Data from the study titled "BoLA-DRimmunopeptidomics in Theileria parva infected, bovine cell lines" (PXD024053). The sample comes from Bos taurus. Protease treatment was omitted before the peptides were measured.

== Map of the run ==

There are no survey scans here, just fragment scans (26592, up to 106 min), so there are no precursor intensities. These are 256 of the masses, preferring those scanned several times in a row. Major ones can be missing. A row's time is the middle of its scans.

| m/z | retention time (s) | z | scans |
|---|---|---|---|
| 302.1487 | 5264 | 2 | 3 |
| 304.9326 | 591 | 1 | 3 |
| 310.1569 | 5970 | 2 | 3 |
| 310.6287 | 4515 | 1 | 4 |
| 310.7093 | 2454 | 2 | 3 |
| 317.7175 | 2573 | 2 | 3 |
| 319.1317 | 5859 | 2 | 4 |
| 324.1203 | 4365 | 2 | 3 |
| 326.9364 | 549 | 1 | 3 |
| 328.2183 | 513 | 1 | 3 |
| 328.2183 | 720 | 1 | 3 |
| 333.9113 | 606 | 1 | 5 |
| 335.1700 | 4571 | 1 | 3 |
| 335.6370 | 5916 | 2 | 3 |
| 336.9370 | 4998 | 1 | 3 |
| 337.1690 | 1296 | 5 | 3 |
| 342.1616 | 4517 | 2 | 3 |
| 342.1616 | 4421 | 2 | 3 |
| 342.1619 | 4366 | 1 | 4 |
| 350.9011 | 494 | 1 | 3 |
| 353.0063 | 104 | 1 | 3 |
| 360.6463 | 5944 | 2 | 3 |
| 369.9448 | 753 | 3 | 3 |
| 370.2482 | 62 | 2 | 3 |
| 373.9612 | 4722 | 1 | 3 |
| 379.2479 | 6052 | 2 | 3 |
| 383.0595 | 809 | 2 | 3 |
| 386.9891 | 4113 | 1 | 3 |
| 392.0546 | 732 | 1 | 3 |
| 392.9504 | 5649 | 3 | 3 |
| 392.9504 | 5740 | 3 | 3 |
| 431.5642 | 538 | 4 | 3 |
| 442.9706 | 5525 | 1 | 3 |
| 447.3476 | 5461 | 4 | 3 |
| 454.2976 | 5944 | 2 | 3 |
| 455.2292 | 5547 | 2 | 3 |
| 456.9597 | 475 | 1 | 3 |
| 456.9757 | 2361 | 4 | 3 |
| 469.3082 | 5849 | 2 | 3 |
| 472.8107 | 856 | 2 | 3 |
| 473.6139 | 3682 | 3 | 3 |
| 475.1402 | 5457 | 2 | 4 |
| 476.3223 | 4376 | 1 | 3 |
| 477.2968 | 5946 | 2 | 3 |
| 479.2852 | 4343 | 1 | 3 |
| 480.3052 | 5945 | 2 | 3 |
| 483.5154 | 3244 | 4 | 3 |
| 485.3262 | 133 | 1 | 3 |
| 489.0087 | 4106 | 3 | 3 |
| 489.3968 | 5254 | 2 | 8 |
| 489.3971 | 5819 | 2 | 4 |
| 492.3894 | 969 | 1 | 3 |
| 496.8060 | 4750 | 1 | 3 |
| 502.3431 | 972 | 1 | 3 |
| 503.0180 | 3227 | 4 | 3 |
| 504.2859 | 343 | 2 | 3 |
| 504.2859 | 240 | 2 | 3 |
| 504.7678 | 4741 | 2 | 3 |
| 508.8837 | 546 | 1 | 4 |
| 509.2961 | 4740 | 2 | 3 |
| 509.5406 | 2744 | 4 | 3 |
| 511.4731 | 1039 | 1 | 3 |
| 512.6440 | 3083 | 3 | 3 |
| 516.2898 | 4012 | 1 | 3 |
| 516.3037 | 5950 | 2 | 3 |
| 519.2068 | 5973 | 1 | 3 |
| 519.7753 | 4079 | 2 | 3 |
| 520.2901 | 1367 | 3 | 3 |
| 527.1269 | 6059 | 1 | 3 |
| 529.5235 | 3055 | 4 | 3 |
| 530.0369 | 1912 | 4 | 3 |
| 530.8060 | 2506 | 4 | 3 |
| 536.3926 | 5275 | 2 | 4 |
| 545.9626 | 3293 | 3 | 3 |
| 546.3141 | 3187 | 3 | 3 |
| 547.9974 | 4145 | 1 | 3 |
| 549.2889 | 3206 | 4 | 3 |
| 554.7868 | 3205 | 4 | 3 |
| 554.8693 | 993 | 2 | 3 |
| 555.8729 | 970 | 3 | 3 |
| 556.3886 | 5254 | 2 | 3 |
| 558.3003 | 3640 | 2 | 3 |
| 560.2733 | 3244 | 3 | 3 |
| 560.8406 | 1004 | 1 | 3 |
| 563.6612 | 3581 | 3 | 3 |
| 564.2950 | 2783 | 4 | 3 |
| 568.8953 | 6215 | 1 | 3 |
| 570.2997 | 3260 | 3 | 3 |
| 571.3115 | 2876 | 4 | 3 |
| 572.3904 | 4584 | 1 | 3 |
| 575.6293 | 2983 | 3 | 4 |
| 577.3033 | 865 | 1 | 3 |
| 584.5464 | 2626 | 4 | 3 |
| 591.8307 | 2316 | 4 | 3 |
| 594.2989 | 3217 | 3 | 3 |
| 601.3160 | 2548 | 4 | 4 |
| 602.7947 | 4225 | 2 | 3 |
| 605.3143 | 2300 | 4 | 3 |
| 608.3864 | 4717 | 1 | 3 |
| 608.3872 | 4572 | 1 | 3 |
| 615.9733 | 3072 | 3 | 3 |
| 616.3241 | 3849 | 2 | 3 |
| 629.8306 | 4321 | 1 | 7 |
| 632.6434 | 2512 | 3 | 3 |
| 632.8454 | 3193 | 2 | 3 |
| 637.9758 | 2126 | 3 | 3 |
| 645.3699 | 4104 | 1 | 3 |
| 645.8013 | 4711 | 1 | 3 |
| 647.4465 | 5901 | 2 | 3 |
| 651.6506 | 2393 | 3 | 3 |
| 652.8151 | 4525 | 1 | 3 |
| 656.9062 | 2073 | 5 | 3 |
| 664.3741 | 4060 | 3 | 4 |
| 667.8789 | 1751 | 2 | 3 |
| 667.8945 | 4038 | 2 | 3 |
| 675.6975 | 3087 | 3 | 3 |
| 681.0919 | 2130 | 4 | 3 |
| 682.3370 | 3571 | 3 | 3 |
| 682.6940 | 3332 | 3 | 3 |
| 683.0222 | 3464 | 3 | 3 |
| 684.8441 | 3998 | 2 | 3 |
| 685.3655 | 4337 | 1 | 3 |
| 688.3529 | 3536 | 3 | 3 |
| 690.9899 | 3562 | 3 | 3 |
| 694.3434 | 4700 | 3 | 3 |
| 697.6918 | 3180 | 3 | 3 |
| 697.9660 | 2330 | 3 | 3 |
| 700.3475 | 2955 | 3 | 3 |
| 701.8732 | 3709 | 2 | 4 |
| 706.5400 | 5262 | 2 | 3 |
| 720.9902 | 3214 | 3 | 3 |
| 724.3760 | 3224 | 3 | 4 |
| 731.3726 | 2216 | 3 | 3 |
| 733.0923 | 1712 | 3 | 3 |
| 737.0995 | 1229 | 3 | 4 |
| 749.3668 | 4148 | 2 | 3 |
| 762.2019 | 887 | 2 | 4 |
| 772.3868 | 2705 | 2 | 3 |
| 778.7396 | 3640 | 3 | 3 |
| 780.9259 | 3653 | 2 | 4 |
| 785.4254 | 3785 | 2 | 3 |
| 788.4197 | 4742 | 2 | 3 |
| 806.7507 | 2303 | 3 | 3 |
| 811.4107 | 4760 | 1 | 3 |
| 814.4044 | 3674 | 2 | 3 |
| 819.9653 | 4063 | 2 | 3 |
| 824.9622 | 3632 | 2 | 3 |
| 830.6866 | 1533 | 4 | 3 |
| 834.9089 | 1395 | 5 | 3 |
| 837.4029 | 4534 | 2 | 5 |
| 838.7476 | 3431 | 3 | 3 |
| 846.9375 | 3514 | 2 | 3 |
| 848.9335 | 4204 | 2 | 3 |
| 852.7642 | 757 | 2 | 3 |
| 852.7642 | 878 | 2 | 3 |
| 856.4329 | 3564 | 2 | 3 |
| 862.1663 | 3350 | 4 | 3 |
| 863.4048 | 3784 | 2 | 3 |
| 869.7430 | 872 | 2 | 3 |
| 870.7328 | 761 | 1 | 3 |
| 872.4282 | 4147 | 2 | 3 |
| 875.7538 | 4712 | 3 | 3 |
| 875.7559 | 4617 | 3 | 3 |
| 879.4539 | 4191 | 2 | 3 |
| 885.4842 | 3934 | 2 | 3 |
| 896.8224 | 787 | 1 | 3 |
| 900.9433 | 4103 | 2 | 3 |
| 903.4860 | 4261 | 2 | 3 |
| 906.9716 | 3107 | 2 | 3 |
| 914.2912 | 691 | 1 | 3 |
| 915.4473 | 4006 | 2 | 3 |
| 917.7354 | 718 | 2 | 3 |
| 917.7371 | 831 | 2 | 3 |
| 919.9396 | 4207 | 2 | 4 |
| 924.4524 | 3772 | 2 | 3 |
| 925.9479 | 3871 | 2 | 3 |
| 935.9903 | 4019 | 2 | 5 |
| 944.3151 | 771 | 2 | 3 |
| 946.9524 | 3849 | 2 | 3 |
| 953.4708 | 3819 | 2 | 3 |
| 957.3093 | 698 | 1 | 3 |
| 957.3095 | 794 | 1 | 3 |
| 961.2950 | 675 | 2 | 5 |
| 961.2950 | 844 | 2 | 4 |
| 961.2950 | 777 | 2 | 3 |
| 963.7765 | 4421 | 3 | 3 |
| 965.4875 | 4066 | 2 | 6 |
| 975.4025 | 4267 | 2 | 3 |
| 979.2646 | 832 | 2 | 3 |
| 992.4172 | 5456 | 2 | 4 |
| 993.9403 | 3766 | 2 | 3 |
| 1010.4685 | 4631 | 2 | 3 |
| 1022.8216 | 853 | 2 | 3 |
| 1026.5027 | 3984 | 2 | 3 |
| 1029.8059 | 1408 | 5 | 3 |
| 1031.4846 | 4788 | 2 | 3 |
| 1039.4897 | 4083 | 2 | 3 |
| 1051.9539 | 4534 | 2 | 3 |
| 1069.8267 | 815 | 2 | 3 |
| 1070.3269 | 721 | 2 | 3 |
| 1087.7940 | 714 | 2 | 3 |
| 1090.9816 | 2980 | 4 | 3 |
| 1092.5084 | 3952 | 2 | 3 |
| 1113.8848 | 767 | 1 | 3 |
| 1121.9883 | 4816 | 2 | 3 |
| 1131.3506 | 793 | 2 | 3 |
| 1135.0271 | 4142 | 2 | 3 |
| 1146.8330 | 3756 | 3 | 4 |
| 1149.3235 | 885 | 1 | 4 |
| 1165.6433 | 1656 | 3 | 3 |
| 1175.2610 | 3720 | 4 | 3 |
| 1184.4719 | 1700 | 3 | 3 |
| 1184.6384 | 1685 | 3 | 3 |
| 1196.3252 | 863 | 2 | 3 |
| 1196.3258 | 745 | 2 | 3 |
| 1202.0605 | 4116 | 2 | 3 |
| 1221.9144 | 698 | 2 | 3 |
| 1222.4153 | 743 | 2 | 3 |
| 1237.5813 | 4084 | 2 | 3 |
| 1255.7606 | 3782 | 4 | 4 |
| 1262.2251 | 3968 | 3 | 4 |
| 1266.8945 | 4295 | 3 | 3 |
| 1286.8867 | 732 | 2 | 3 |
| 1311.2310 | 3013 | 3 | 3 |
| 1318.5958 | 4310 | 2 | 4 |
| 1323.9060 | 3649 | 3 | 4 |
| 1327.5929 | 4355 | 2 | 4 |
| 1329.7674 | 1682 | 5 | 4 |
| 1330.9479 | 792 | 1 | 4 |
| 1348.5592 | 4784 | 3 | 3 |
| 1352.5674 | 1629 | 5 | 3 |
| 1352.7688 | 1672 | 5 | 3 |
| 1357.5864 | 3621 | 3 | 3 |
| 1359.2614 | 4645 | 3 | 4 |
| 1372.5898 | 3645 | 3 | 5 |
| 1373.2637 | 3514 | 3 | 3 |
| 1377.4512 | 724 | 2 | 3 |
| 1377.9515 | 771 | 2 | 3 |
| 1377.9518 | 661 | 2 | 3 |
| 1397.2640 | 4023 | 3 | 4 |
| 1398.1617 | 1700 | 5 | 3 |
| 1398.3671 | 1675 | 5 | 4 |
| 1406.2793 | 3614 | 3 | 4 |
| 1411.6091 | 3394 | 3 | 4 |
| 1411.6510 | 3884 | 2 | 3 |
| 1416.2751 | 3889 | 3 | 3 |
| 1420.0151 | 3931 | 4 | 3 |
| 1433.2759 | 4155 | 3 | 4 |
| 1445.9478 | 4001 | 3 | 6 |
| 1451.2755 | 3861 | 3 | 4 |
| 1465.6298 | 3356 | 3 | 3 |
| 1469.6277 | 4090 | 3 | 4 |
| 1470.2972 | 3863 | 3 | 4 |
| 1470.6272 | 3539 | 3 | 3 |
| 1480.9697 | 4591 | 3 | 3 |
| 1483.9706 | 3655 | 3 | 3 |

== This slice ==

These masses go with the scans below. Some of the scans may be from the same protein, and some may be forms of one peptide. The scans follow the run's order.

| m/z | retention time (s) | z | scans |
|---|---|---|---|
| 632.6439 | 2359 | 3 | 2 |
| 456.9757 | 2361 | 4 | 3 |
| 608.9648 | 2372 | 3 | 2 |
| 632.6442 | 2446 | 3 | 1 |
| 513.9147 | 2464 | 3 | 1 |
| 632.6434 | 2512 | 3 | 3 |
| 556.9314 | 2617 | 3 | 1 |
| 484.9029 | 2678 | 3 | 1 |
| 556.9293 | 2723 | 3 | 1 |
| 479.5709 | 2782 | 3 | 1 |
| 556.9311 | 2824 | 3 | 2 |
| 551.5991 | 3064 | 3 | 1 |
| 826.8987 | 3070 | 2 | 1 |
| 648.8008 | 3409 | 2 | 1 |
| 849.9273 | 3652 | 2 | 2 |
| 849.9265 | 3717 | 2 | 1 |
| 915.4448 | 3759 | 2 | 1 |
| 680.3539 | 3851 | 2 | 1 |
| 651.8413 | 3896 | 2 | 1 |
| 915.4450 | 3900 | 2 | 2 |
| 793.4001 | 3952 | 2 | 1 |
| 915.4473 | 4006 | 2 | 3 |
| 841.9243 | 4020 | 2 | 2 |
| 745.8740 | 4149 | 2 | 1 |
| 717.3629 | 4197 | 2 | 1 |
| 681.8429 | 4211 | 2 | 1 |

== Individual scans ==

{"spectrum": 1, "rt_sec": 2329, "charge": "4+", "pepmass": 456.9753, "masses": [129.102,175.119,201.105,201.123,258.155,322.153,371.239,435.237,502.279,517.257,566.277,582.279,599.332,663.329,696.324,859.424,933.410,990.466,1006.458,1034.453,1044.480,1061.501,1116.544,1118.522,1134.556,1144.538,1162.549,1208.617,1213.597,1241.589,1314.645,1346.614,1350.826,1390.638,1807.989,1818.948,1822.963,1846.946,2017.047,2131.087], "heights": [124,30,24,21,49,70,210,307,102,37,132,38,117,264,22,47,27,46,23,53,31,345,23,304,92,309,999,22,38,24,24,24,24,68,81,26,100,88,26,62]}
Shortlist: {"KPMSQMRMATPMLM(ox)R": 0.99}
Ions assigned: 1162.55 -> b10; 1061.50 -> b9; 1144.54 -> b10-H2O; 435.24 -> y3; 663.33 -> y5; 371.24 -> y3-CH4SO; 566.28 -> y4; 599.33 -> y5-CH4SO; 502.28 -> y4-CH4SO; 1134.56 -> a10; 322.15 -> y2; 1390.64 -> b12; 258.16 -> y2-CH4SO; 859.42 -> b7; 990.47 -> b8; 1044.48 -> b9-NH3; 175.12 -> y1; 1241.59 -> b11-H2O

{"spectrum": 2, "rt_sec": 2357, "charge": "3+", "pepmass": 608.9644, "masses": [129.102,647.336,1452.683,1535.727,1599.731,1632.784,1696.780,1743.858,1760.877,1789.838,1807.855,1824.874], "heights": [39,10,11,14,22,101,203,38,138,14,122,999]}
Shortlist: {"KPM(ox)SQMRMATPMLMR": 0.45, "KPMSQMRM(ox)ATPMLMR": 0.25, "KPMSQM(ox)RMATPMLMR": 0.20}
The fragments leave the site open.
Ions assigned under the best match: 1824.87 -> p; 1696.78 -> y14; 1632.78 -> b14-H2O; 1599.73 -> y13; 1535.73 -> y13-CH4SO; 1452.68 -> y12; 647.34 -> y5

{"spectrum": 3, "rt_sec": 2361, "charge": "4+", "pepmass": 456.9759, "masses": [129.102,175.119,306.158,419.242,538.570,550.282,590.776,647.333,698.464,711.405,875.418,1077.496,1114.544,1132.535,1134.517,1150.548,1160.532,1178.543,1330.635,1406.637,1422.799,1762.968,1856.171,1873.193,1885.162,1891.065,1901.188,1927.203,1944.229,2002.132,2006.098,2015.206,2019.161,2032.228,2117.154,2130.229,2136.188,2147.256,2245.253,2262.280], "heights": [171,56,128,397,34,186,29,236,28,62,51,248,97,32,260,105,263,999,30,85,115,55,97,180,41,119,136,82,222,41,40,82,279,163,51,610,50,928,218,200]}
Shortlist: {"KPM(ox)SQMRMATPMLMR": 0.60, "KPMSQM(ox)RMATPMLMR": 0.35}
The fragments leave the site open.
Ions assigned under the best match: 1178.54 -> b10; 419.24 -> y3; 1160.53 -> b10-H2O; 1077.50 -> b9; 647.33 -> y5; 550.28 -> y4; 306.16 -> y2; 1150.55 -> a10; 1114.54 -> b10-CH4SO; 1406.64 -> b12; 175.12 -> y1; 875.42 -> b7

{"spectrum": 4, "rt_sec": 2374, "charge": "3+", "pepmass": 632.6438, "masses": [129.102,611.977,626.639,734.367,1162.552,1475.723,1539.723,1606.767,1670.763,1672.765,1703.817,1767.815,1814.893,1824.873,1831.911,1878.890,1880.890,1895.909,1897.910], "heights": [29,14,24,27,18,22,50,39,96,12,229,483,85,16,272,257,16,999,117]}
Shortlist: {"KPMSQMRMATPM(ox)LMRA": 0.50, "KPMSQMRMATPMLM(ox)RA": 0.35}
The fragments leave the site open.
Ions assigned under the best match: 1895.91 -> p; 1767.82 -> y15; 1703.82 -> y15-CH4SO; 1670.76 -> y14; 1539.72 -> y13; 1606.77 -> y14-CH4SO; 734.37 -> y6; 626.64 -> p-H2O+++; 1475.72 -> y13-CH4SO; 1162.55 -> b10

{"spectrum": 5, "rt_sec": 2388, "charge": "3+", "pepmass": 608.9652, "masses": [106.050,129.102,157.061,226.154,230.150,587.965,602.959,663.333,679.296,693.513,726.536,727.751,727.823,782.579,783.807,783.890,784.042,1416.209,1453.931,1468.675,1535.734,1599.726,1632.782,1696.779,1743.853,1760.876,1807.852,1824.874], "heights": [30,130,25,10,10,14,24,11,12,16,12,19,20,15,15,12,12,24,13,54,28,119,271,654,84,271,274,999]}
Shortlist: {"KPMSQMRMATPM(ox)LMR": 0.50, "KPMSQMRMATPMLM(ox)R": 0.35, "something else": 0.15}
The fragments leave the site open.
Ions assigned under the best match: 1824.87 -> p; 1696.78 -> y14; 1632.78 -> y14-CH4SO; 1599.73 -> y13; 1468.68 -> y12; 1535.73 -> y13-CH4SO; 602.96 -> p-H2O+++; 663.33 -> y5; 226.15 -> b2

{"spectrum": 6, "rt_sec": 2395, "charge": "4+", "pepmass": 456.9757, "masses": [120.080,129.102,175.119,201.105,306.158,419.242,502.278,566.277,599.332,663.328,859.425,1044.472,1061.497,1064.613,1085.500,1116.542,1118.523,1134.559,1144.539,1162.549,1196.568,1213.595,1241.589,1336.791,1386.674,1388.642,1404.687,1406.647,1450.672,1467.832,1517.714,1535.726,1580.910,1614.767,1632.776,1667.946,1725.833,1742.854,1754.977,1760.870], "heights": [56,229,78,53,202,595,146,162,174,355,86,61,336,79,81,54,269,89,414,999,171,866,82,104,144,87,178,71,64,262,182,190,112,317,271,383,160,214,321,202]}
Same precursor as scan 1. A modification may sit on another residue here, which would move the fragments between the two sites. The peaks in common include that scan's b7, b9, b10, y1, y4 and y5.
Shortlist: {"KPMSQMRMATPM(ox)LMR": 0.98}
Ions assigned: 1162.55 -> b10; 419.24 -> y3; 1144.54 -> b10-H2O; 663.33 -> y5; 1061.50 -> b9; 1632.78 -> y14-CH4SO; 306.16 -> y2; 1535.73 -> y13-CH4SO; 1404.69 -> y12-CH4SO; 599.33 -> y5-CH4SO; 566.28 -> y4; 502.28 -> y4-CH4SO; 1134.56 -> a10; 859.43 -> b7; 1241.59 -> b11-H2O; 175.12 -> y1; 1406.65 -> b12; 1450.67 -> y12-H2O; 1044.47 -> b9-NH3

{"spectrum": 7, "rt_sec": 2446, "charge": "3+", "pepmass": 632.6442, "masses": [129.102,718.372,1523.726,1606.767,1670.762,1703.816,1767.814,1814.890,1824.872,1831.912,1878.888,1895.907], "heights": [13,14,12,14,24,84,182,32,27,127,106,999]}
Shortlist: {"KPM(ox)SQMRMATPMLMRA": 0.50, "KPMSQMRM(ox)ATPMLMRA": 0.20, "KPMSQM(ox)RMATPMLMRA": 0.20}
The fragments leave the site open.
Ions assigned under the best match: 1895.91 -> p; 1767.81 -> y15; 1703.82 -> y15-CH4SO; 1670.76 -> y14; 718.37 -> y6; 1606.77 -> y14-CH4SO; 1523.73 -> y13

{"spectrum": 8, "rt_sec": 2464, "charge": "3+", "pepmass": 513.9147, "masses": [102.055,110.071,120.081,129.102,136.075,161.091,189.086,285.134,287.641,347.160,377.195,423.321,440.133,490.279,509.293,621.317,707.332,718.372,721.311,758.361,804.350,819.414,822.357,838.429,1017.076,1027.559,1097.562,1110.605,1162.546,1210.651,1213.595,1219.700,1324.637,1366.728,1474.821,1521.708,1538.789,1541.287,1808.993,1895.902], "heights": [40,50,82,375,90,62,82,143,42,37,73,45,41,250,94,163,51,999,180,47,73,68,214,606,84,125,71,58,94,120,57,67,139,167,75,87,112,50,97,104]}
Shortlist: {"SQM(ox)RMATPMLMRA": 0.60, "SQMRM(ox)ATPMLMRA": 0.35}
The fragments leave the site open.
Ions assigned under the best match: 718.37 -> y6; 490.28 -> y4; 822.36 -> b7; 721.31 -> b6; 621.32 -> y5; 1324.64 -> y11; 804.35 -> b7-H2O; 377.20 -> y3; 819.41 -> y7; 758.36 -> b7-CH4SO

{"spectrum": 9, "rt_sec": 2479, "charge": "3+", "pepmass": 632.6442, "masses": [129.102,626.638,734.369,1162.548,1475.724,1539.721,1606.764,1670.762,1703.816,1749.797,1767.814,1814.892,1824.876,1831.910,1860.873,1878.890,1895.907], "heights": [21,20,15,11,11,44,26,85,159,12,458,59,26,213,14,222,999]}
Shortlist: {"KPMSQMRMATPM(ox)LMRA": 0.55, "KPMSQMRMATPMLM(ox)RA": 0.35}
The fragments leave the site open.
Ions assigned under the best match: 1895.91 -> p; 1767.81 -> y15; 1703.82 -> y15-CH4SO; 1670.76 -> y14; 1539.72 -> y13; 1606.76 -> y14-CH4SO; 626.64 -> p-H2O+++; 734.37 -> y6; 1749.80 -> y15-H2O; 1475.72 -> y13-CH4SO; 1162.55 -> b10

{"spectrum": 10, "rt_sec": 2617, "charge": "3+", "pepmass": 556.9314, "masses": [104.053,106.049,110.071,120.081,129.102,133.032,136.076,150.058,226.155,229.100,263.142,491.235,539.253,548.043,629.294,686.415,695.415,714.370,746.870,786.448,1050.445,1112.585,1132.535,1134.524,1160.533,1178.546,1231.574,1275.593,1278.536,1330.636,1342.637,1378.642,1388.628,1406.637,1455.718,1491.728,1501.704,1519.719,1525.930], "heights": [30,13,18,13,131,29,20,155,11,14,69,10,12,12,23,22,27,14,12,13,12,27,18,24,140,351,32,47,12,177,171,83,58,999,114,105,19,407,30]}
Shortlist: {"KPMSQMRM(ox)ATPMLM": 0.30, "KPM(ox)SQMRMATPMLM": 0.30, "KPMSQM(ox)RMATPMLM": 0.30}
The fragments leave the site open.
Ions assigned under the best match: 1406.64 -> b12; 1519.72 -> b13; 1178.55 -> b10; 1342.64 -> b12-CH4SO; 150.06 -> y1; 1160.53 -> b10-H2O; 1455.72 -> b13-CH4SO; 1491.73 -> a13; 1378.64 -> a12; 263.14 -> y2; 1388.63 -> b12-H2O; 1275.59 -> b11; 104.05 -> M immonium; 629.29 -> b11-H2O++; 1501.70 -> b13-H2O; 229.10 -> PM internal; 539.25 -> b9++; 226.16 -> b2; 491.24 -> y4

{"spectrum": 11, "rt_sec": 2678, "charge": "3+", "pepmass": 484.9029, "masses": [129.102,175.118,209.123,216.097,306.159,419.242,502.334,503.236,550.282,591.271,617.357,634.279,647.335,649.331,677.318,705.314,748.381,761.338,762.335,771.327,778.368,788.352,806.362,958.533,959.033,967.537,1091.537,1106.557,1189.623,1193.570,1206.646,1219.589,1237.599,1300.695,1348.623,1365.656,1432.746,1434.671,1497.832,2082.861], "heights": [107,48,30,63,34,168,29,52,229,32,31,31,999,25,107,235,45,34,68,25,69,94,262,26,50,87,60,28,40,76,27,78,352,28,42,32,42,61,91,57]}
Relative to scan 6, this peptide measures about 372.19 Da lighter. The peaks in common include that scan's y1, y2 and y3.
Shortlist: {"SQMRMATPMLMR": 0.99}
Ions assigned: 647.34 -> y5; 1237.60 -> y10; 806.36 -> b7; 705.31 -> b6; 550.28 -> y4; 419.24 -> y3; 677.32 -> a6; 788.35 -> b7-H2O; 1219.59 -> y10-H2O; 778.37 -> a7; 216.10 -> b2; 503.24 -> b4; 175.12 -> y1; 748.38 -> y6; 1348.62 -> y11-NH3; 306.16 -> y2; 1365.66 -> y11; 634.28 -> b5; 1106.56 -> y9

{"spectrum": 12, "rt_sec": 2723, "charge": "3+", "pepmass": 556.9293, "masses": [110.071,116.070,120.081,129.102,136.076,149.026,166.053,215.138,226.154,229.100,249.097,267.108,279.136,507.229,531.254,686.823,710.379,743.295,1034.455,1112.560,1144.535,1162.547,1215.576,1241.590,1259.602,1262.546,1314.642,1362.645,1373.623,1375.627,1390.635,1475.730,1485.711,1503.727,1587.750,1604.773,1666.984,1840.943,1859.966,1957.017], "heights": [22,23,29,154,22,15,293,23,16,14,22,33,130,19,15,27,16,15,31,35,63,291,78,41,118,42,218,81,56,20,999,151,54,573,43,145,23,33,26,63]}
Compared with scan 1, this peptide measures about 156.11 Da lighter. Recurring here: that scan's b10 and b12. Shifted by that mass: that scan's y2 to 166.05 (y1 here), y3 to 279.14 (y2 here), y5 to 507.23 (y4 here).
Shortlist: {"KPMSQMRMATPMLM(ox)": 0.90}
Ions assigned: 1390.64 -> b12; 1503.73 -> b13; 166.05 -> y1; 1162.55 -> b10; 1475.73 -> a13; 279.14 -> y2; 1259.60 -> b11; 1362.65 -> a12; 1144.54 -> b10-H2O; 1373.62 -> b12-NH3; 1485.71 -> b13-H2O; 1241.59 -> b11-H2O; 686.82 -> b12-H2O++; 215.14 -> y2-CH4SO; 507.23 -> y4; 226.15 -> b2; 531.25 -> b9++; 229.10 -> PM internal

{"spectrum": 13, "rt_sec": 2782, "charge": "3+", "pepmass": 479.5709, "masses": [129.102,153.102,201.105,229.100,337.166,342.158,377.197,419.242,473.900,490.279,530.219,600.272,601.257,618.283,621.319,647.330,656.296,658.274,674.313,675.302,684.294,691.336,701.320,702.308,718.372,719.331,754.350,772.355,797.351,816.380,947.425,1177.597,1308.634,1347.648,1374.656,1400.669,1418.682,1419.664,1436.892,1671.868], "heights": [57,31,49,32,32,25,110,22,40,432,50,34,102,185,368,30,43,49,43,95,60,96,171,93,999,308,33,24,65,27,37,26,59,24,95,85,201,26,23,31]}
Shortlist: {"QMRMATPMLMRA": 0.99}
Ions assigned: 718.37 -> y6; 490.28 -> y4; 621.32 -> y5; 719.33 -> b6; 618.28 -> b5; 701.32 -> b6-H2O; 377.20 -> y3; 601.26 -> b5-NH3; 691.34 -> a6; 702.31 -> b6-NH3; 1308.63 -> y11; 530.22 -> b4-NH3; 201.11 -> PM-CO internal; 947.43 -> b8; 600.27 -> b5-H2O; 229.10 -> PM internal; 816.38 -> b7; 1177.60 -> y10; 1347.65 -> b11

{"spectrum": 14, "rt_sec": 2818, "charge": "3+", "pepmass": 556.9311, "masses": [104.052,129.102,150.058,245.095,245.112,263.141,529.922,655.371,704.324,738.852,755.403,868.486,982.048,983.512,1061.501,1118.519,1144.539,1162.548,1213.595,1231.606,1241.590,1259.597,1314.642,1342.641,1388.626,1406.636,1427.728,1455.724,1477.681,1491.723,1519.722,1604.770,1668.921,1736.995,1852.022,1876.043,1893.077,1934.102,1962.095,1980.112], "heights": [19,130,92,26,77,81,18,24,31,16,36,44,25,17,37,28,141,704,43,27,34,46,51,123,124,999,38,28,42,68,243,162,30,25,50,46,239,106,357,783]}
Relative to scan 6, the neutral mass is about 156.10 Da lighter. The peaks in common include that scan's b9, b10 and b12. Moved by the same mass: that scan's y2 to 150.06 (y1 here), y3 to 263.14 (y2 here).
Shortlist: {"KPMSQMRMATPM(ox)LM": 0.90}
Ions assigned: 1406.64 -> b12; 1162.55 -> b10; 1519.72 -> b13; 1144.54 -> b10-H2O; 1388.63 -> b12-H2O; 1342.64 -> b12-CH4SO; 150.06 -> y1; 263.14 -> y2; 1491.72 -> a13; 1259.60 -> b11; 1061.50 -> b9; 1241.59 -> b11-H2O; 1455.72 -> b13-CH4SO; 1231.61 -> a11; 245.10 -> PM(ox) internal; 104.05 -> M immonium

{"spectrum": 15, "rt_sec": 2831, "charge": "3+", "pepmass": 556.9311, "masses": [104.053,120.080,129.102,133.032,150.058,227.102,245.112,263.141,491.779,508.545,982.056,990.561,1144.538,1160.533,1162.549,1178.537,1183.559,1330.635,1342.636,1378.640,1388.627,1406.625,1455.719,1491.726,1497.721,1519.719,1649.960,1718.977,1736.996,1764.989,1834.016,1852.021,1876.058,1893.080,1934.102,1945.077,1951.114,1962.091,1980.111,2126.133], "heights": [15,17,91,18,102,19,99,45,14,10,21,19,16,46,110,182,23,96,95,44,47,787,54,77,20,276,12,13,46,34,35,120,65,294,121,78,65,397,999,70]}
Shortlist: {"KPM(ox)SQMRMATPMLM": 0.20, "KPMSQMRM(ox)ATPMLM": 0.20, "KPMSQM(ox)RMATPMLM": 0.15, "something else": 0.45}
The fragments leave the site open.
Ions assigned under the best match: 1406.63 -> b12; 1519.72 -> b13; 1178.54 -> b10; 150.06 -> y1; 1342.64 -> b12-CH4SO; 1491.73 -> a13; 1455.72 -> b13-CH4SO; 1388.63 -> b12-H2O; 1160.53 -> b10-H2O; 263.14 -> y2; 1378.64 -> a12; 104.05 -> M immonium

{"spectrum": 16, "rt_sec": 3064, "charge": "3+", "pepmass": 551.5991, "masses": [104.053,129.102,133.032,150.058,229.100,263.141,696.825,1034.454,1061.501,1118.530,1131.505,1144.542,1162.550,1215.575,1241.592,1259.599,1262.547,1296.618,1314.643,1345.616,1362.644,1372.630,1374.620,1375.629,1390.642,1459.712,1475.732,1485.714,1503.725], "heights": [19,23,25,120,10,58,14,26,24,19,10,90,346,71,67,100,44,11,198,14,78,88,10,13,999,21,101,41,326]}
Relative to scan 12, the neutral mass is about 15.99 Da lighter. The peaks in common include that scan's b10, b11, b12 and b13. Shifted by that mass: that scan's y1 to 150.06, y2 to 263.14.
Shortlist: {"KPMSQMRMATPMLM": 0.90}
Ions assigned: 1390.64 -> b12; 1162.55 -> b10; 1503.73 -> b13; 150.06 -> y1; 1475.73 -> a13; 1259.60 -> b11; 1144.54 -> b10-H2O; 1372.63 -> b12-H2O; 1362.64 -> a12; 1241.59 -> b11-H2O; 263.14 -> y2; 1485.71 -> b13-H2O; 1061.50 -> b9; 104.05 -> M immonium; 229.10 -> PM internal

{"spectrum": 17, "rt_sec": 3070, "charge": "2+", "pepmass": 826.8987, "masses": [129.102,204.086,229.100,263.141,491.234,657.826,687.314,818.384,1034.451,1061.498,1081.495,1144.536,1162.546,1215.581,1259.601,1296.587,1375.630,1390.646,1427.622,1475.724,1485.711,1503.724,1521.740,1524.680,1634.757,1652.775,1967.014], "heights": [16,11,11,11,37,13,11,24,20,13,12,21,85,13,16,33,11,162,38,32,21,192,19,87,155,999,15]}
Same neutral mass as scan 16, in a different charge state and at about the same time. Recurring here: that scan's b9, b10, b11, b12, b13 and y2.
Shortlist: {"KPMSQMRMATPMLM": 0.99}
Ions assigned: 1652.78 -> p; 1503.72 -> b13; 1390.65 -> b12; 1524.68 -> y13; 1162.55 -> b10; 1427.62 -> y12; 491.23 -> y4; 1296.59 -> y11; 1475.72 -> a13; 818.38 -> p-NH3++; 1144.54 -> b10-H2O; 1485.71 -> b13-H2O; 1259.60 -> b11; 1061.50 -> b9; 1081.50 -> y9; 687.31 -> b12-NH3++; 263.14 -> y2

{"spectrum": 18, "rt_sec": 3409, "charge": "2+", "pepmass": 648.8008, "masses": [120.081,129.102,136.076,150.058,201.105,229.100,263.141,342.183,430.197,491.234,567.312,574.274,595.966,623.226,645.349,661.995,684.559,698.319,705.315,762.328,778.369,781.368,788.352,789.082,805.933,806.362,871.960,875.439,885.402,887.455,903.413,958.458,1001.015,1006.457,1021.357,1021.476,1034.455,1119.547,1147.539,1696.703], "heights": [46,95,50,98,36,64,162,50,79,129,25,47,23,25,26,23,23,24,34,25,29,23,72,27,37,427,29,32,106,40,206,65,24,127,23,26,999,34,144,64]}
Relative to scan 11, this peptide measures about 156.10 Da lighter. Recurring here: that scan's b6 and b7. Shifted by that mass: scan 11's y2 to 150.06 (y1 here), y3 to 263.14 (y2 here), y5 to 491.23 (y4 here).
Shortlist: {"SQMRMATPMLM": 0.95}
Ions assigned: 1034.46 -> b9; 806.36 -> b7; 903.41 -> b8; 263.14 -> y2; 1147.54 -> b10; 491.23 -> y4; 1006.46 -> a9; 885.40 -> b8-H2O; 150.06 -> y1; 788.35 -> b7-H2O; 229.10 -> PM internal; 342.18 -> PML internal; 574.27 -> b10++; 201.11 -> PM-CO internal; 1119.55 -> a10; 705.32 -> b6; 778.37 -> a7

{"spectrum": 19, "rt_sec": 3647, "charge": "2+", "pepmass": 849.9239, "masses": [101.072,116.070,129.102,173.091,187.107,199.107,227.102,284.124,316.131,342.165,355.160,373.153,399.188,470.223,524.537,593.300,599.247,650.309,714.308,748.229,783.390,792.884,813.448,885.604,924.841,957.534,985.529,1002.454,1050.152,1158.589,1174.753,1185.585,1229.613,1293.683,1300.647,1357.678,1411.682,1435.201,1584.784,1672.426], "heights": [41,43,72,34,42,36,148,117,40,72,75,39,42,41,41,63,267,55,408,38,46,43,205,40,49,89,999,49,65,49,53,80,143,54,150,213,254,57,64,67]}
Shortlist: {"ATPMLMRALPM(ox)AGPEP": 0.90}
Ions assigned: 985.53 -> b9; 714.31 -> y7; 599.25 -> y6-H2O; 1411.68 -> y13-H2O; 1357.68 -> b13; 1300.65 -> b12; 227.10 -> y2-H2O; 1229.61 -> b11; 284.12 -> GPE internal; 957.53 -> a9; 1185.59 -> y11; 355.16 -> AGPE internal; 342.17 -> y3; 593.30 -> y11++; 650.31 -> y7-CH4SO; 1293.68 -> b13-CH4SO; 783.39 -> b7-H2O; 116.07 -> y1; 399.19 -> y4; 470.22 -> y5; 316.13 -> PM(ox)A internal; 373.15 -> PM(ox)AG internal; 199.11 -> TP internal; 173.09 -> b2

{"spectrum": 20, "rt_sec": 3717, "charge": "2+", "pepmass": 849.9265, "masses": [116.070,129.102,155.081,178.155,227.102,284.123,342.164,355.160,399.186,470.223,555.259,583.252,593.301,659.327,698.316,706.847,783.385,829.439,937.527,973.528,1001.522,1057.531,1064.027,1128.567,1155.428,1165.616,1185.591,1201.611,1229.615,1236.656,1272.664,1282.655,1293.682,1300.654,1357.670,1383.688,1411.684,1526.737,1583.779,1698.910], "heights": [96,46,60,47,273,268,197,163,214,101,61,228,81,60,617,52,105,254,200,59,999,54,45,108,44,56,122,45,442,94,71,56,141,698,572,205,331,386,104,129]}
The same precursor as scan 19. A modification may sit on another residue here, which would move the fragments between the two sites. The peaks in common include that scan's b11, b12, b13, y1, y3, y4 and y5.
Shortlist: {"ATPMLM(ox)RALPMAGPEP": 0.55, "ATPM(ox)LMRALPMAGPEP": 0.30}
The fragments leave the site open.
Ions assigned under the best match: 1001.52 -> b9; 1300.65 -> b12; 698.32 -> y7; 1357.67 -> b13; 1229.62 -> b11; 1526.74 -> y14; 1411.68 -> y13-H2O; 227.10 -> y2-H2O; 284.12 -> GPE internal; 583.25 -> y6-H2O; 399.19 -> y4; 937.53 -> b9-CH4SO; 342.16 -> y3; 355.16 -> AGPE internal; 1293.68 -> b13-CH4SO; 783.39 -> b15-H2O++; 1583.78 -> b15; 470.22 -> y5; 116.07 -> y1; 1236.66 -> b12-CH4SO; 1272.66 -> a12; 155.08 -> b2-H2O; 973.53 -> a9; 1165.62 -> b11-CH4SO

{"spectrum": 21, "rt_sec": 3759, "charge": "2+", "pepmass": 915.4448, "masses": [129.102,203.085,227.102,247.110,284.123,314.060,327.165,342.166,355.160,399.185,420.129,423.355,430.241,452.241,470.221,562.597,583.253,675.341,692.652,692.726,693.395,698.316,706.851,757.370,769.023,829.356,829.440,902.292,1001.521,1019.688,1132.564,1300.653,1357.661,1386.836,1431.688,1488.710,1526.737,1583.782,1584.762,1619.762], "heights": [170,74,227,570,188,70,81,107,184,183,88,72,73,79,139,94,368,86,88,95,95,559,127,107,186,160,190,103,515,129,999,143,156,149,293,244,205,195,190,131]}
Compared with scan 19, this peptide measures about 131.04 Da heavier. Shared peaks include that scan's y3, y4 and y5. Shifted by that mass: that scan's b12 to 1431.69 (b13 here), b13 to 1488.71 (b14 here).
Shortlist: {"MATPMLM(ox)RALPMAGPEP": 0.60, "MATPM(ox)LMRALPMAGPEP": 0.30}
The fragments leave the site open.
Ions assigned under the best match: 1132.56 -> b10; 698.32 -> y7; 583.25 -> y6-H2O; 1431.69 -> b13; 1488.71 -> b14; 227.10 -> y2-H2O; 1526.74 -> y14; 284.12 -> GPE internal; 355.16 -> AGPE internal; 399.19 -> y4; 470.22 -> y5; 342.17 -> y3; 203.09 -> b2

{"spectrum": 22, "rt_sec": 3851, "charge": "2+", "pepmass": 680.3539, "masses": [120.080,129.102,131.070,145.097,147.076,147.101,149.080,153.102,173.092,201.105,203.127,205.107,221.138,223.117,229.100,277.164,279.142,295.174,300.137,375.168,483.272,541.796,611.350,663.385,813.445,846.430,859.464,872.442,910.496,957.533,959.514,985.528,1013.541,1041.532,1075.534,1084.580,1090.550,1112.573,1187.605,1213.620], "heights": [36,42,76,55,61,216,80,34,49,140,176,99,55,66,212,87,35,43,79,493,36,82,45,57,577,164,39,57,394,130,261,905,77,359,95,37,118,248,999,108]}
Against scan 19, the neutral mass is about 339.14 Da lighter. Shared peaks include scan 19's b2 and b9. Moved by the same mass: scan 19's y7 to 375.17 (y4 here), y11 to 846.43 (y8 here).
Shortlist: {"ATPMLMRALPMAG": 0.99}
Ions assigned: 1187.61 -> y11; 985.53 -> b9; 375.17 -> y4; 959.51 -> y9; 229.10 -> PM internal; 846.43 -> y8; 201.11 -> PM-CO internal; 957.53 -> a9; 1090.55 -> y10; 1213.62 -> b11; 541.80 -> b10++; 300.14 -> PMA internal; 147.08 -> y2; 872.44 -> b8; 145.10 -> a2; 173.09 -> b2

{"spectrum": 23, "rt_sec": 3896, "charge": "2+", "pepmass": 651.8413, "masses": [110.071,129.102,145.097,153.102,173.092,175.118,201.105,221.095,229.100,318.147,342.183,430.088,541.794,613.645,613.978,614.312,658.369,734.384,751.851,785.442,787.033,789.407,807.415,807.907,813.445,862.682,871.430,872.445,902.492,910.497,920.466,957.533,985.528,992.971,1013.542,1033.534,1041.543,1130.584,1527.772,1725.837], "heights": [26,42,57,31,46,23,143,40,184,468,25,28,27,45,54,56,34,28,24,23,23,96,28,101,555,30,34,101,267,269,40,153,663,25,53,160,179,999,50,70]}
Against scan 22, this peptide measures about 57.03 Da lighter. Shared peaks include scan 22's b2, b8, b9 and b10++. Shifted by that mass: scan 22's y4 to 318.15 (y3 here), y8 to 789.41 (y7 here), y9 to 902.49 (y8 here), y10 to 1033.53 (y9 here), y11 to 1130.58 (y10 here).
Shortlist: {"ATPMLMRALPMA": 0.99}
Ions assigned: 1130.58 -> y10; 985.53 -> b9; 318.15 -> y3; 902.49 -> y8; 229.10 -> PM internal; 1033.53 -> y9; 957.53 -> a9; 201.11 -> PM-CO internal; 872.45 -> b8; 789.41 -> y7; 145.10 -> a2; 173.09 -> b2; 221.10 -> y2; 658.37 -> y6; 541.79 -> b10++; 342.18 -> PML internal

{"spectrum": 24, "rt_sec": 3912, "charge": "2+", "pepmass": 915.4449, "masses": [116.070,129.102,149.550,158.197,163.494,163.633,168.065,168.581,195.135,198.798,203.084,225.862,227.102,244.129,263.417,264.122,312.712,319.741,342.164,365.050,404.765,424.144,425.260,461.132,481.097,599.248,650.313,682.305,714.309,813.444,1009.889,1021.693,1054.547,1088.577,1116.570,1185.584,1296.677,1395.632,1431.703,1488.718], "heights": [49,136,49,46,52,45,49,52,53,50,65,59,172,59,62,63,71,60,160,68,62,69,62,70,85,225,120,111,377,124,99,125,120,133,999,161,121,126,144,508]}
Against scan 19, the neutral mass is about 131.04 Da heavier. Shared peaks include scan 19's y1, y3, y7 and y11. Moved by the same mass: that scan's b9 to 1116.57 (b10 here), b12 to 1431.70 (b13 here), b13 to 1488.72 (b14 here).
Shortlist: {"MATPMLMRALPM(ox)AGPEP": 0.90}
Ions assigned: 1116.57 -> b10; 1488.72 -> b14; 714.31 -> y7; 599.25 -> y6-H2O; 227.10 -> y2-H2O; 1185.58 -> y11; 342.16 -> y3; 1431.70 -> b13; 1088.58 -> a10; 650.31 -> y7-CH4SO; 1054.55 -> y10; 203.08 -> b2; 116.07 -> y1

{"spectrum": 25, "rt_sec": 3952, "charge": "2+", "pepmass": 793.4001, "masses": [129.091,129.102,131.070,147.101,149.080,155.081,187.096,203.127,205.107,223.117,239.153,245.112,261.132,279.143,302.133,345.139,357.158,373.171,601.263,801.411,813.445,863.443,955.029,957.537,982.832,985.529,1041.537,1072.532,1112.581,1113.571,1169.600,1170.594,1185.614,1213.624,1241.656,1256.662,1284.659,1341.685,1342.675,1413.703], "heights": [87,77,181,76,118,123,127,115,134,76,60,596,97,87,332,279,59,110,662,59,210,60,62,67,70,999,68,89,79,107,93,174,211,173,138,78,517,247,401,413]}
Relative to scan 22, this peptide measures about 226.09 Da heavier. Recurring here: scan 22's b9 and b11. Shifted by that mass: scan 22's y2 to 373.17 (y4 here), y4 to 601.26 (y6 here), y8 to 1072.53 (y10 here), y9 to 1185.61 (y11 here), y11 to 1413.70 (y13 here).
Shortlist: {"ATPMLMRALPMAGPE": 0.99}
Ions assigned: 985.53 -> b9; 601.26 -> y6; 245.11 -> y2; 1284.66 -> b12; 1413.70 -> y13; 302.13 -> y3; 1341.69 -> b13; 1185.61 -> y11; 1213.62 -> b11; 155.08 -> b2-H2O; 373.17 -> y4; 1072.53 -> y10; 1256.66 -> a12; 957.54 -> a9; 801.41 -> b7; 357.16 -> PMAG internal

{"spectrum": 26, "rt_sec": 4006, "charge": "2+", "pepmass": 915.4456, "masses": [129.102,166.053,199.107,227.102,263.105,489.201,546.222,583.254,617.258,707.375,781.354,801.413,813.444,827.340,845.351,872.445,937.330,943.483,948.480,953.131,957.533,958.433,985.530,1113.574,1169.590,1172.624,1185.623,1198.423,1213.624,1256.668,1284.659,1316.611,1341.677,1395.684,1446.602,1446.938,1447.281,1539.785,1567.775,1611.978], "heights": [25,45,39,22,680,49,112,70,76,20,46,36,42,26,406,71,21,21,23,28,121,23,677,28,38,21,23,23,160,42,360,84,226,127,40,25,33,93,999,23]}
Relative to scan 19, the neutral mass is about 131.04 Da heavier. The peaks in common include scan 19's b9. Moved by the same mass: that scan's y7 to 845.35 (y8 here), y11 to 1316.61 (y12 here).
Shortlist: {"ATPMLMRALPMAGPEPM(ox)": 0.99}
Ions assigned: 1567.78 -> b15; 263.11 -> y2; 985.53 -> b9; 845.35 -> y8; 1284.66 -> b12; 1341.68 -> b13; 1213.62 -> b11; 957.53 -> a9; 546.22 -> y5; 1539.79 -> a15; 1316.61 -> y12; 617.26 -> y6; 872.45 -> b8; 583.25 -> PMAGPE internal; 489.20 -> y4; 781.35 -> y8-CH4SO; 166.05 -> y1; 1256.67 -> a12; 199.11 -> y2-CH4SO; 801.41 -> b7; 827.34 -> y8-H2O; 1185.62 -> a11; 958.43 -> y9; 227.10 -> PE internal

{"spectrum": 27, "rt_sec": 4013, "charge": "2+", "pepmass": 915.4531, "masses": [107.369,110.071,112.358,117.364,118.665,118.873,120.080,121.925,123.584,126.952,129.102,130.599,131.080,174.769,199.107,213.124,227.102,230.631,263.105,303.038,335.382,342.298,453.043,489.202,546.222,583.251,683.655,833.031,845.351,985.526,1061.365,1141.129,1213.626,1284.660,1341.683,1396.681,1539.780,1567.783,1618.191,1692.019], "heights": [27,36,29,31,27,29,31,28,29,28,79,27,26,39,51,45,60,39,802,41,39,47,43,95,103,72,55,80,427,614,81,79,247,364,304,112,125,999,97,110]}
Same precursor as scan 26 and at about the same time. Shared peaks include that scan's b11, b12, b13, b15, y2, y4, y5 and y8.
Shortlist: {"ATPMLMRALPMAGPEPM(ox)": 0.90}
Ions assigned: 1567.78 -> b15; 263.11 -> y2; 985.53 -> b9; 845.35 -> y8; 1284.66 -> b12; 1341.68 -> b13; 1213.63 -> b11; 1539.78 -> a15; 546.22 -> y5; 489.20 -> y4; 583.25 -> PMAGPE internal; 227.10 -> PE internal; 199.11 -> y2-CH4SO

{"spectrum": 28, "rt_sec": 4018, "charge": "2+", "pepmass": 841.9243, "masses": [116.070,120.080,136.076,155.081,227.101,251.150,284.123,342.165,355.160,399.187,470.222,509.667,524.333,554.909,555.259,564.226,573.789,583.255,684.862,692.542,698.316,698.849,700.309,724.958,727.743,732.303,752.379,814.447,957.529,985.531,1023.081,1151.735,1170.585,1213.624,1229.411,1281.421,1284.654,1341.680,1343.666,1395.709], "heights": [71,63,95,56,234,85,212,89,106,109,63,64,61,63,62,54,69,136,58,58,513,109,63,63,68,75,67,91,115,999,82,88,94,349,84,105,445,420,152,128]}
Relative to scan 19, the neutral mass is about 16.00 Da lighter. Shared peaks include that scan's b9, y1, y3, y4 and y5. Shifted by that mass: that scan's b11 to 1213.62, b12 to 1284.65, b13 to 1341.68, y7 to 698.32.
Shortlist: {"ATPMLMRALPMAGPEP": 0.90}
Ions assigned: 985.53 -> b9; 698.32 -> y7; 1284.65 -> b12; 1341.68 -> b13; 1213.62 -> b11; 227.10 -> y2-H2O; 284.12 -> GPE internal; 583.26 -> y6-H2O; 957.53 -> a9; 399.19 -> y4; 355.16 -> AGPE internal; 342.17 -> y3; 116.07 -> y1; 470.22 -> y5; 155.08 -> b2-H2O

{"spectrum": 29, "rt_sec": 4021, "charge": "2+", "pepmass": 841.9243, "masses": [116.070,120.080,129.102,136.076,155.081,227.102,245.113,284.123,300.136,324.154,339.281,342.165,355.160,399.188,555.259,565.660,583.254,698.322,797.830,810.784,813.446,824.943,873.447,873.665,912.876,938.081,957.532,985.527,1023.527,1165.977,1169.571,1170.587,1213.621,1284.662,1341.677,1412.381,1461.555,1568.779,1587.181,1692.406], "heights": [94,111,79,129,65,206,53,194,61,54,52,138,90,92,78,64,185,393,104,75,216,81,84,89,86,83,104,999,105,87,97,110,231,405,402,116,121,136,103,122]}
Same precursor as scan 28 and at about the same time. The peaks in common include that scan's b9, b11, b12, b13, y1, y3, y4 and y7.
Shortlist: {"ATPMLMRALPMAGPEP": 0.90}
Ions assigned: 985.53 -> b9; 1284.66 -> b12; 1341.68 -> b13; 698.32 -> y7; 1213.62 -> b11; 227.10 -> y2-H2O; 284.12 -> GPE internal; 583.25 -> y6-H2O; 342.17 -> y3; 957.53 -> a9; 1169.57 -> y11; 116.07 -> y1; 399.19 -> y4; 355.16 -> AGPE internal; 155.08 -> b2-H2O; 300.14 -> PMA internal; 324.15 -> y3-H2O; 245.11 -> y2

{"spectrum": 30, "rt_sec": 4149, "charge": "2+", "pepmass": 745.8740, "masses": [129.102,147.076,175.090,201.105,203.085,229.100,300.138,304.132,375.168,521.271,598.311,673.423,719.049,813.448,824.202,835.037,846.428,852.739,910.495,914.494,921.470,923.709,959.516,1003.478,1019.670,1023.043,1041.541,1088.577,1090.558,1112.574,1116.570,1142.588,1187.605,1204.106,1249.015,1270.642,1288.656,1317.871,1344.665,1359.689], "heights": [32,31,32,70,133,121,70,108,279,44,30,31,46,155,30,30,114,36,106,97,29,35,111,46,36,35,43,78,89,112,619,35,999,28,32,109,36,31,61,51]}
Compared with scan 22, the neutral mass is about 131.04 Da heavier. Shared peaks include scan 22's y2, y4, y8, y9, y10 and y11. Moved by the same mass: scan 22's b2 to 304.13 (b3 here), b8 to 1003.48 (b9 here), b9 to 1116.57 (b10 here), b11 to 1344.67 (b12 here).
Shortlist: {"MATPMLMRALPMAG": 0.99}
Ions assigned: 1187.61 -> y11; 1116.57 -> b10; 375.17 -> y4; 203.09 -> b2; 229.10 -> PM internal; 846.43 -> y8; 959.52 -> y9; 1270.64 -> y12-H2O; 304.13 -> b3; 1090.56 -> y10; 1088.58 -> a10; 201.11 -> PM-CO internal; 300.14 -> PMA internal; 1344.67 -> b12; 1359.69 -> y13; 1003.48 -> b9; 1288.66 -> y12; 175.09 -> a2; 147.08 -> y2; 598.31 -> b11-H2O++

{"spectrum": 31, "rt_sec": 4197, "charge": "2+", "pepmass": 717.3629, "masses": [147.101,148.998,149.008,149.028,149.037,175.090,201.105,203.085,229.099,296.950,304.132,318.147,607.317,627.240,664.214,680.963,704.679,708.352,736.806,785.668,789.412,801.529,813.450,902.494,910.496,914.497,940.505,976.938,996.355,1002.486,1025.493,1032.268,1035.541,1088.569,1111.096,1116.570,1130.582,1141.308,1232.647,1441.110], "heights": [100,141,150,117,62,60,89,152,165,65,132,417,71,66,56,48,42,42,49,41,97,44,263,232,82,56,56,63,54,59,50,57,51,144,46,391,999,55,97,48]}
Compared with scan 30, this peptide measures about 57.02 Da lighter. Recurring here: that scan's b2, b3 and b10. Moved by the same mass: scan 30's y4 to 318.15 (y3 here), y8 to 789.41 (y7 here), y9 to 902.49 (y8 here), y11 to 1130.58 (y10 here).
Shortlist: {"MATPMLMRALPMA": 0.99}
Ions assigned: 1130.58 -> y10; 318.15 -> y3; 1116.57 -> b10; 902.49 -> y8; 229.10 -> PM internal; 203.09 -> b2; 1088.57 -> a10; 304.13 -> b3; 789.41 -> y7; 201.11 -> PM-CO internal; 607.32 -> b11++; 175.09 -> a2; 708.35 -> p-H2O++

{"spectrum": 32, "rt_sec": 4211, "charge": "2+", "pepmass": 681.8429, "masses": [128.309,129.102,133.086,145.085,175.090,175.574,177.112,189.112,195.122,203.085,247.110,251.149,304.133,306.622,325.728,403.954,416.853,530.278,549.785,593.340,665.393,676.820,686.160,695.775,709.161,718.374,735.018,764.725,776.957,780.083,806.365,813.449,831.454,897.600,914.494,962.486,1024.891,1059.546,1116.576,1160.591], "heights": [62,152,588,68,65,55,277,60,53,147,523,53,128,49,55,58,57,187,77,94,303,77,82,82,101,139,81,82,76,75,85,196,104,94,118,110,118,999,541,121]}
Relative to scan 31, the neutral mass is about 71.04 Da lighter. The peaks in common include scan 31's b2, b3 and b10. Shifted by that mass: scan 31's y3 to 247.11 (y2 here), y7 to 718.37 (y6 here), y8 to 831.45 (y7 here), y10 to 1059.55 (y9 here).
Shortlist: {"MATPMLMRALPM": 0.99}
Ions assigned: 1059.55 -> y9; 1116.58 -> b10; 247.11 -> y2; 530.28 -> y9++; 203.09 -> b2; 718.37 -> y6; 304.13 -> b3; 1160.59 -> y10; 962.49 -> y8; 831.45 -> y7; 549.79 -> b10-H2O++; 175.09 -> a2

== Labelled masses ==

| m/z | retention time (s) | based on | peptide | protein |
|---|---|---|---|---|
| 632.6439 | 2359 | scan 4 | KPMSQMRMATPM(ox)LMRA (site uncertain) | CD74 |
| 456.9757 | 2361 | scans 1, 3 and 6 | KPMSQMRMATPMLM(ox)R | CD74 |
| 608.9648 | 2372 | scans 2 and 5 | KPMSQMRMATPM(ox)LMR (site uncertain) | CD74 |
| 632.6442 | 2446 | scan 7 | KPM(ox)SQMRMATPMLMRA (site uncertain) | CD74 |
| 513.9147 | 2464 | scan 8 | SQM(ox)RMATPMLMRA (site uncertain) | CD74 |
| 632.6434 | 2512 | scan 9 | KPMSQMRMATPM(ox)LMRA (site uncertain) | CD74 |
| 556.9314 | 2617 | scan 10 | KPMSQMRM(ox)ATPMLM (site uncertain) | CD74 |
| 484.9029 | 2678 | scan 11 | SQMRMATPMLMR | CD74 |
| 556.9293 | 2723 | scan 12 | KPMSQMRMATPMLM(ox) | CD74 |
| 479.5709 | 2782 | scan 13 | QMRMATPMLMRA | CD74 |
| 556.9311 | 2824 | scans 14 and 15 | KPMSQMRMATPM(ox)LM | CD74 |
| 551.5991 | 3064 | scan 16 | KPMSQMRMATPMLM | CD74 |
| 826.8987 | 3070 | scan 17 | KPMSQMRMATPMLM | CD74 |
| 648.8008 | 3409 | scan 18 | SQMRMATPMLM | CD74 |
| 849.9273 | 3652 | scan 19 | ATPMLMRALPM(ox)AGPEP | CD74 |
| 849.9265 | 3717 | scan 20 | ATPMLM(ox)RALPMAGPEP (site uncertain) | CD74 |
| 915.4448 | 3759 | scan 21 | MATPMLM(ox)RALPMAGPEP (site uncertain) | CD74 |
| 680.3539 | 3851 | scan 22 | ATPMLMRALPMAG | CD74 |
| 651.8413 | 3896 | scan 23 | ATPMLMRALPMA | CD74 |
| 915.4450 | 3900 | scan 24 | MATPMLMRALPM(ox)AGPEP | CD74 |
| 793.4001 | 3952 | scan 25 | ATPMLMRALPMAGPE | CD74 |
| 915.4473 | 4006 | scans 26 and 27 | ATPMLMRALPMAGPEPM(ox) | CD74 |
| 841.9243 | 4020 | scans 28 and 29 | ATPMLMRALPMAGPEP | CD74 |
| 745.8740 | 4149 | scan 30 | MATPMLMRALPMAG | CD74 |
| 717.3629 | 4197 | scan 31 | MATPMLMRALPMA | CD74 |
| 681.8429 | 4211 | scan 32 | MATPMLMRALPM | CD74 |

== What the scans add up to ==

- Scans 1, 2, 3, 4, 5, 6, 7, 8, 9, 10, 11, 12, 13, 14, 16, 17, 18, 19, 20, 21, 22, 23, 24, 25, 26, 27, 28, 29, 30, 31 and 32: 16 peptides of Ia antigen-associated invariant chain (CD74, A0A3Q1MEG8). These scans cover residues 86-110 of its 268 residues. Scan 15 may belong here too.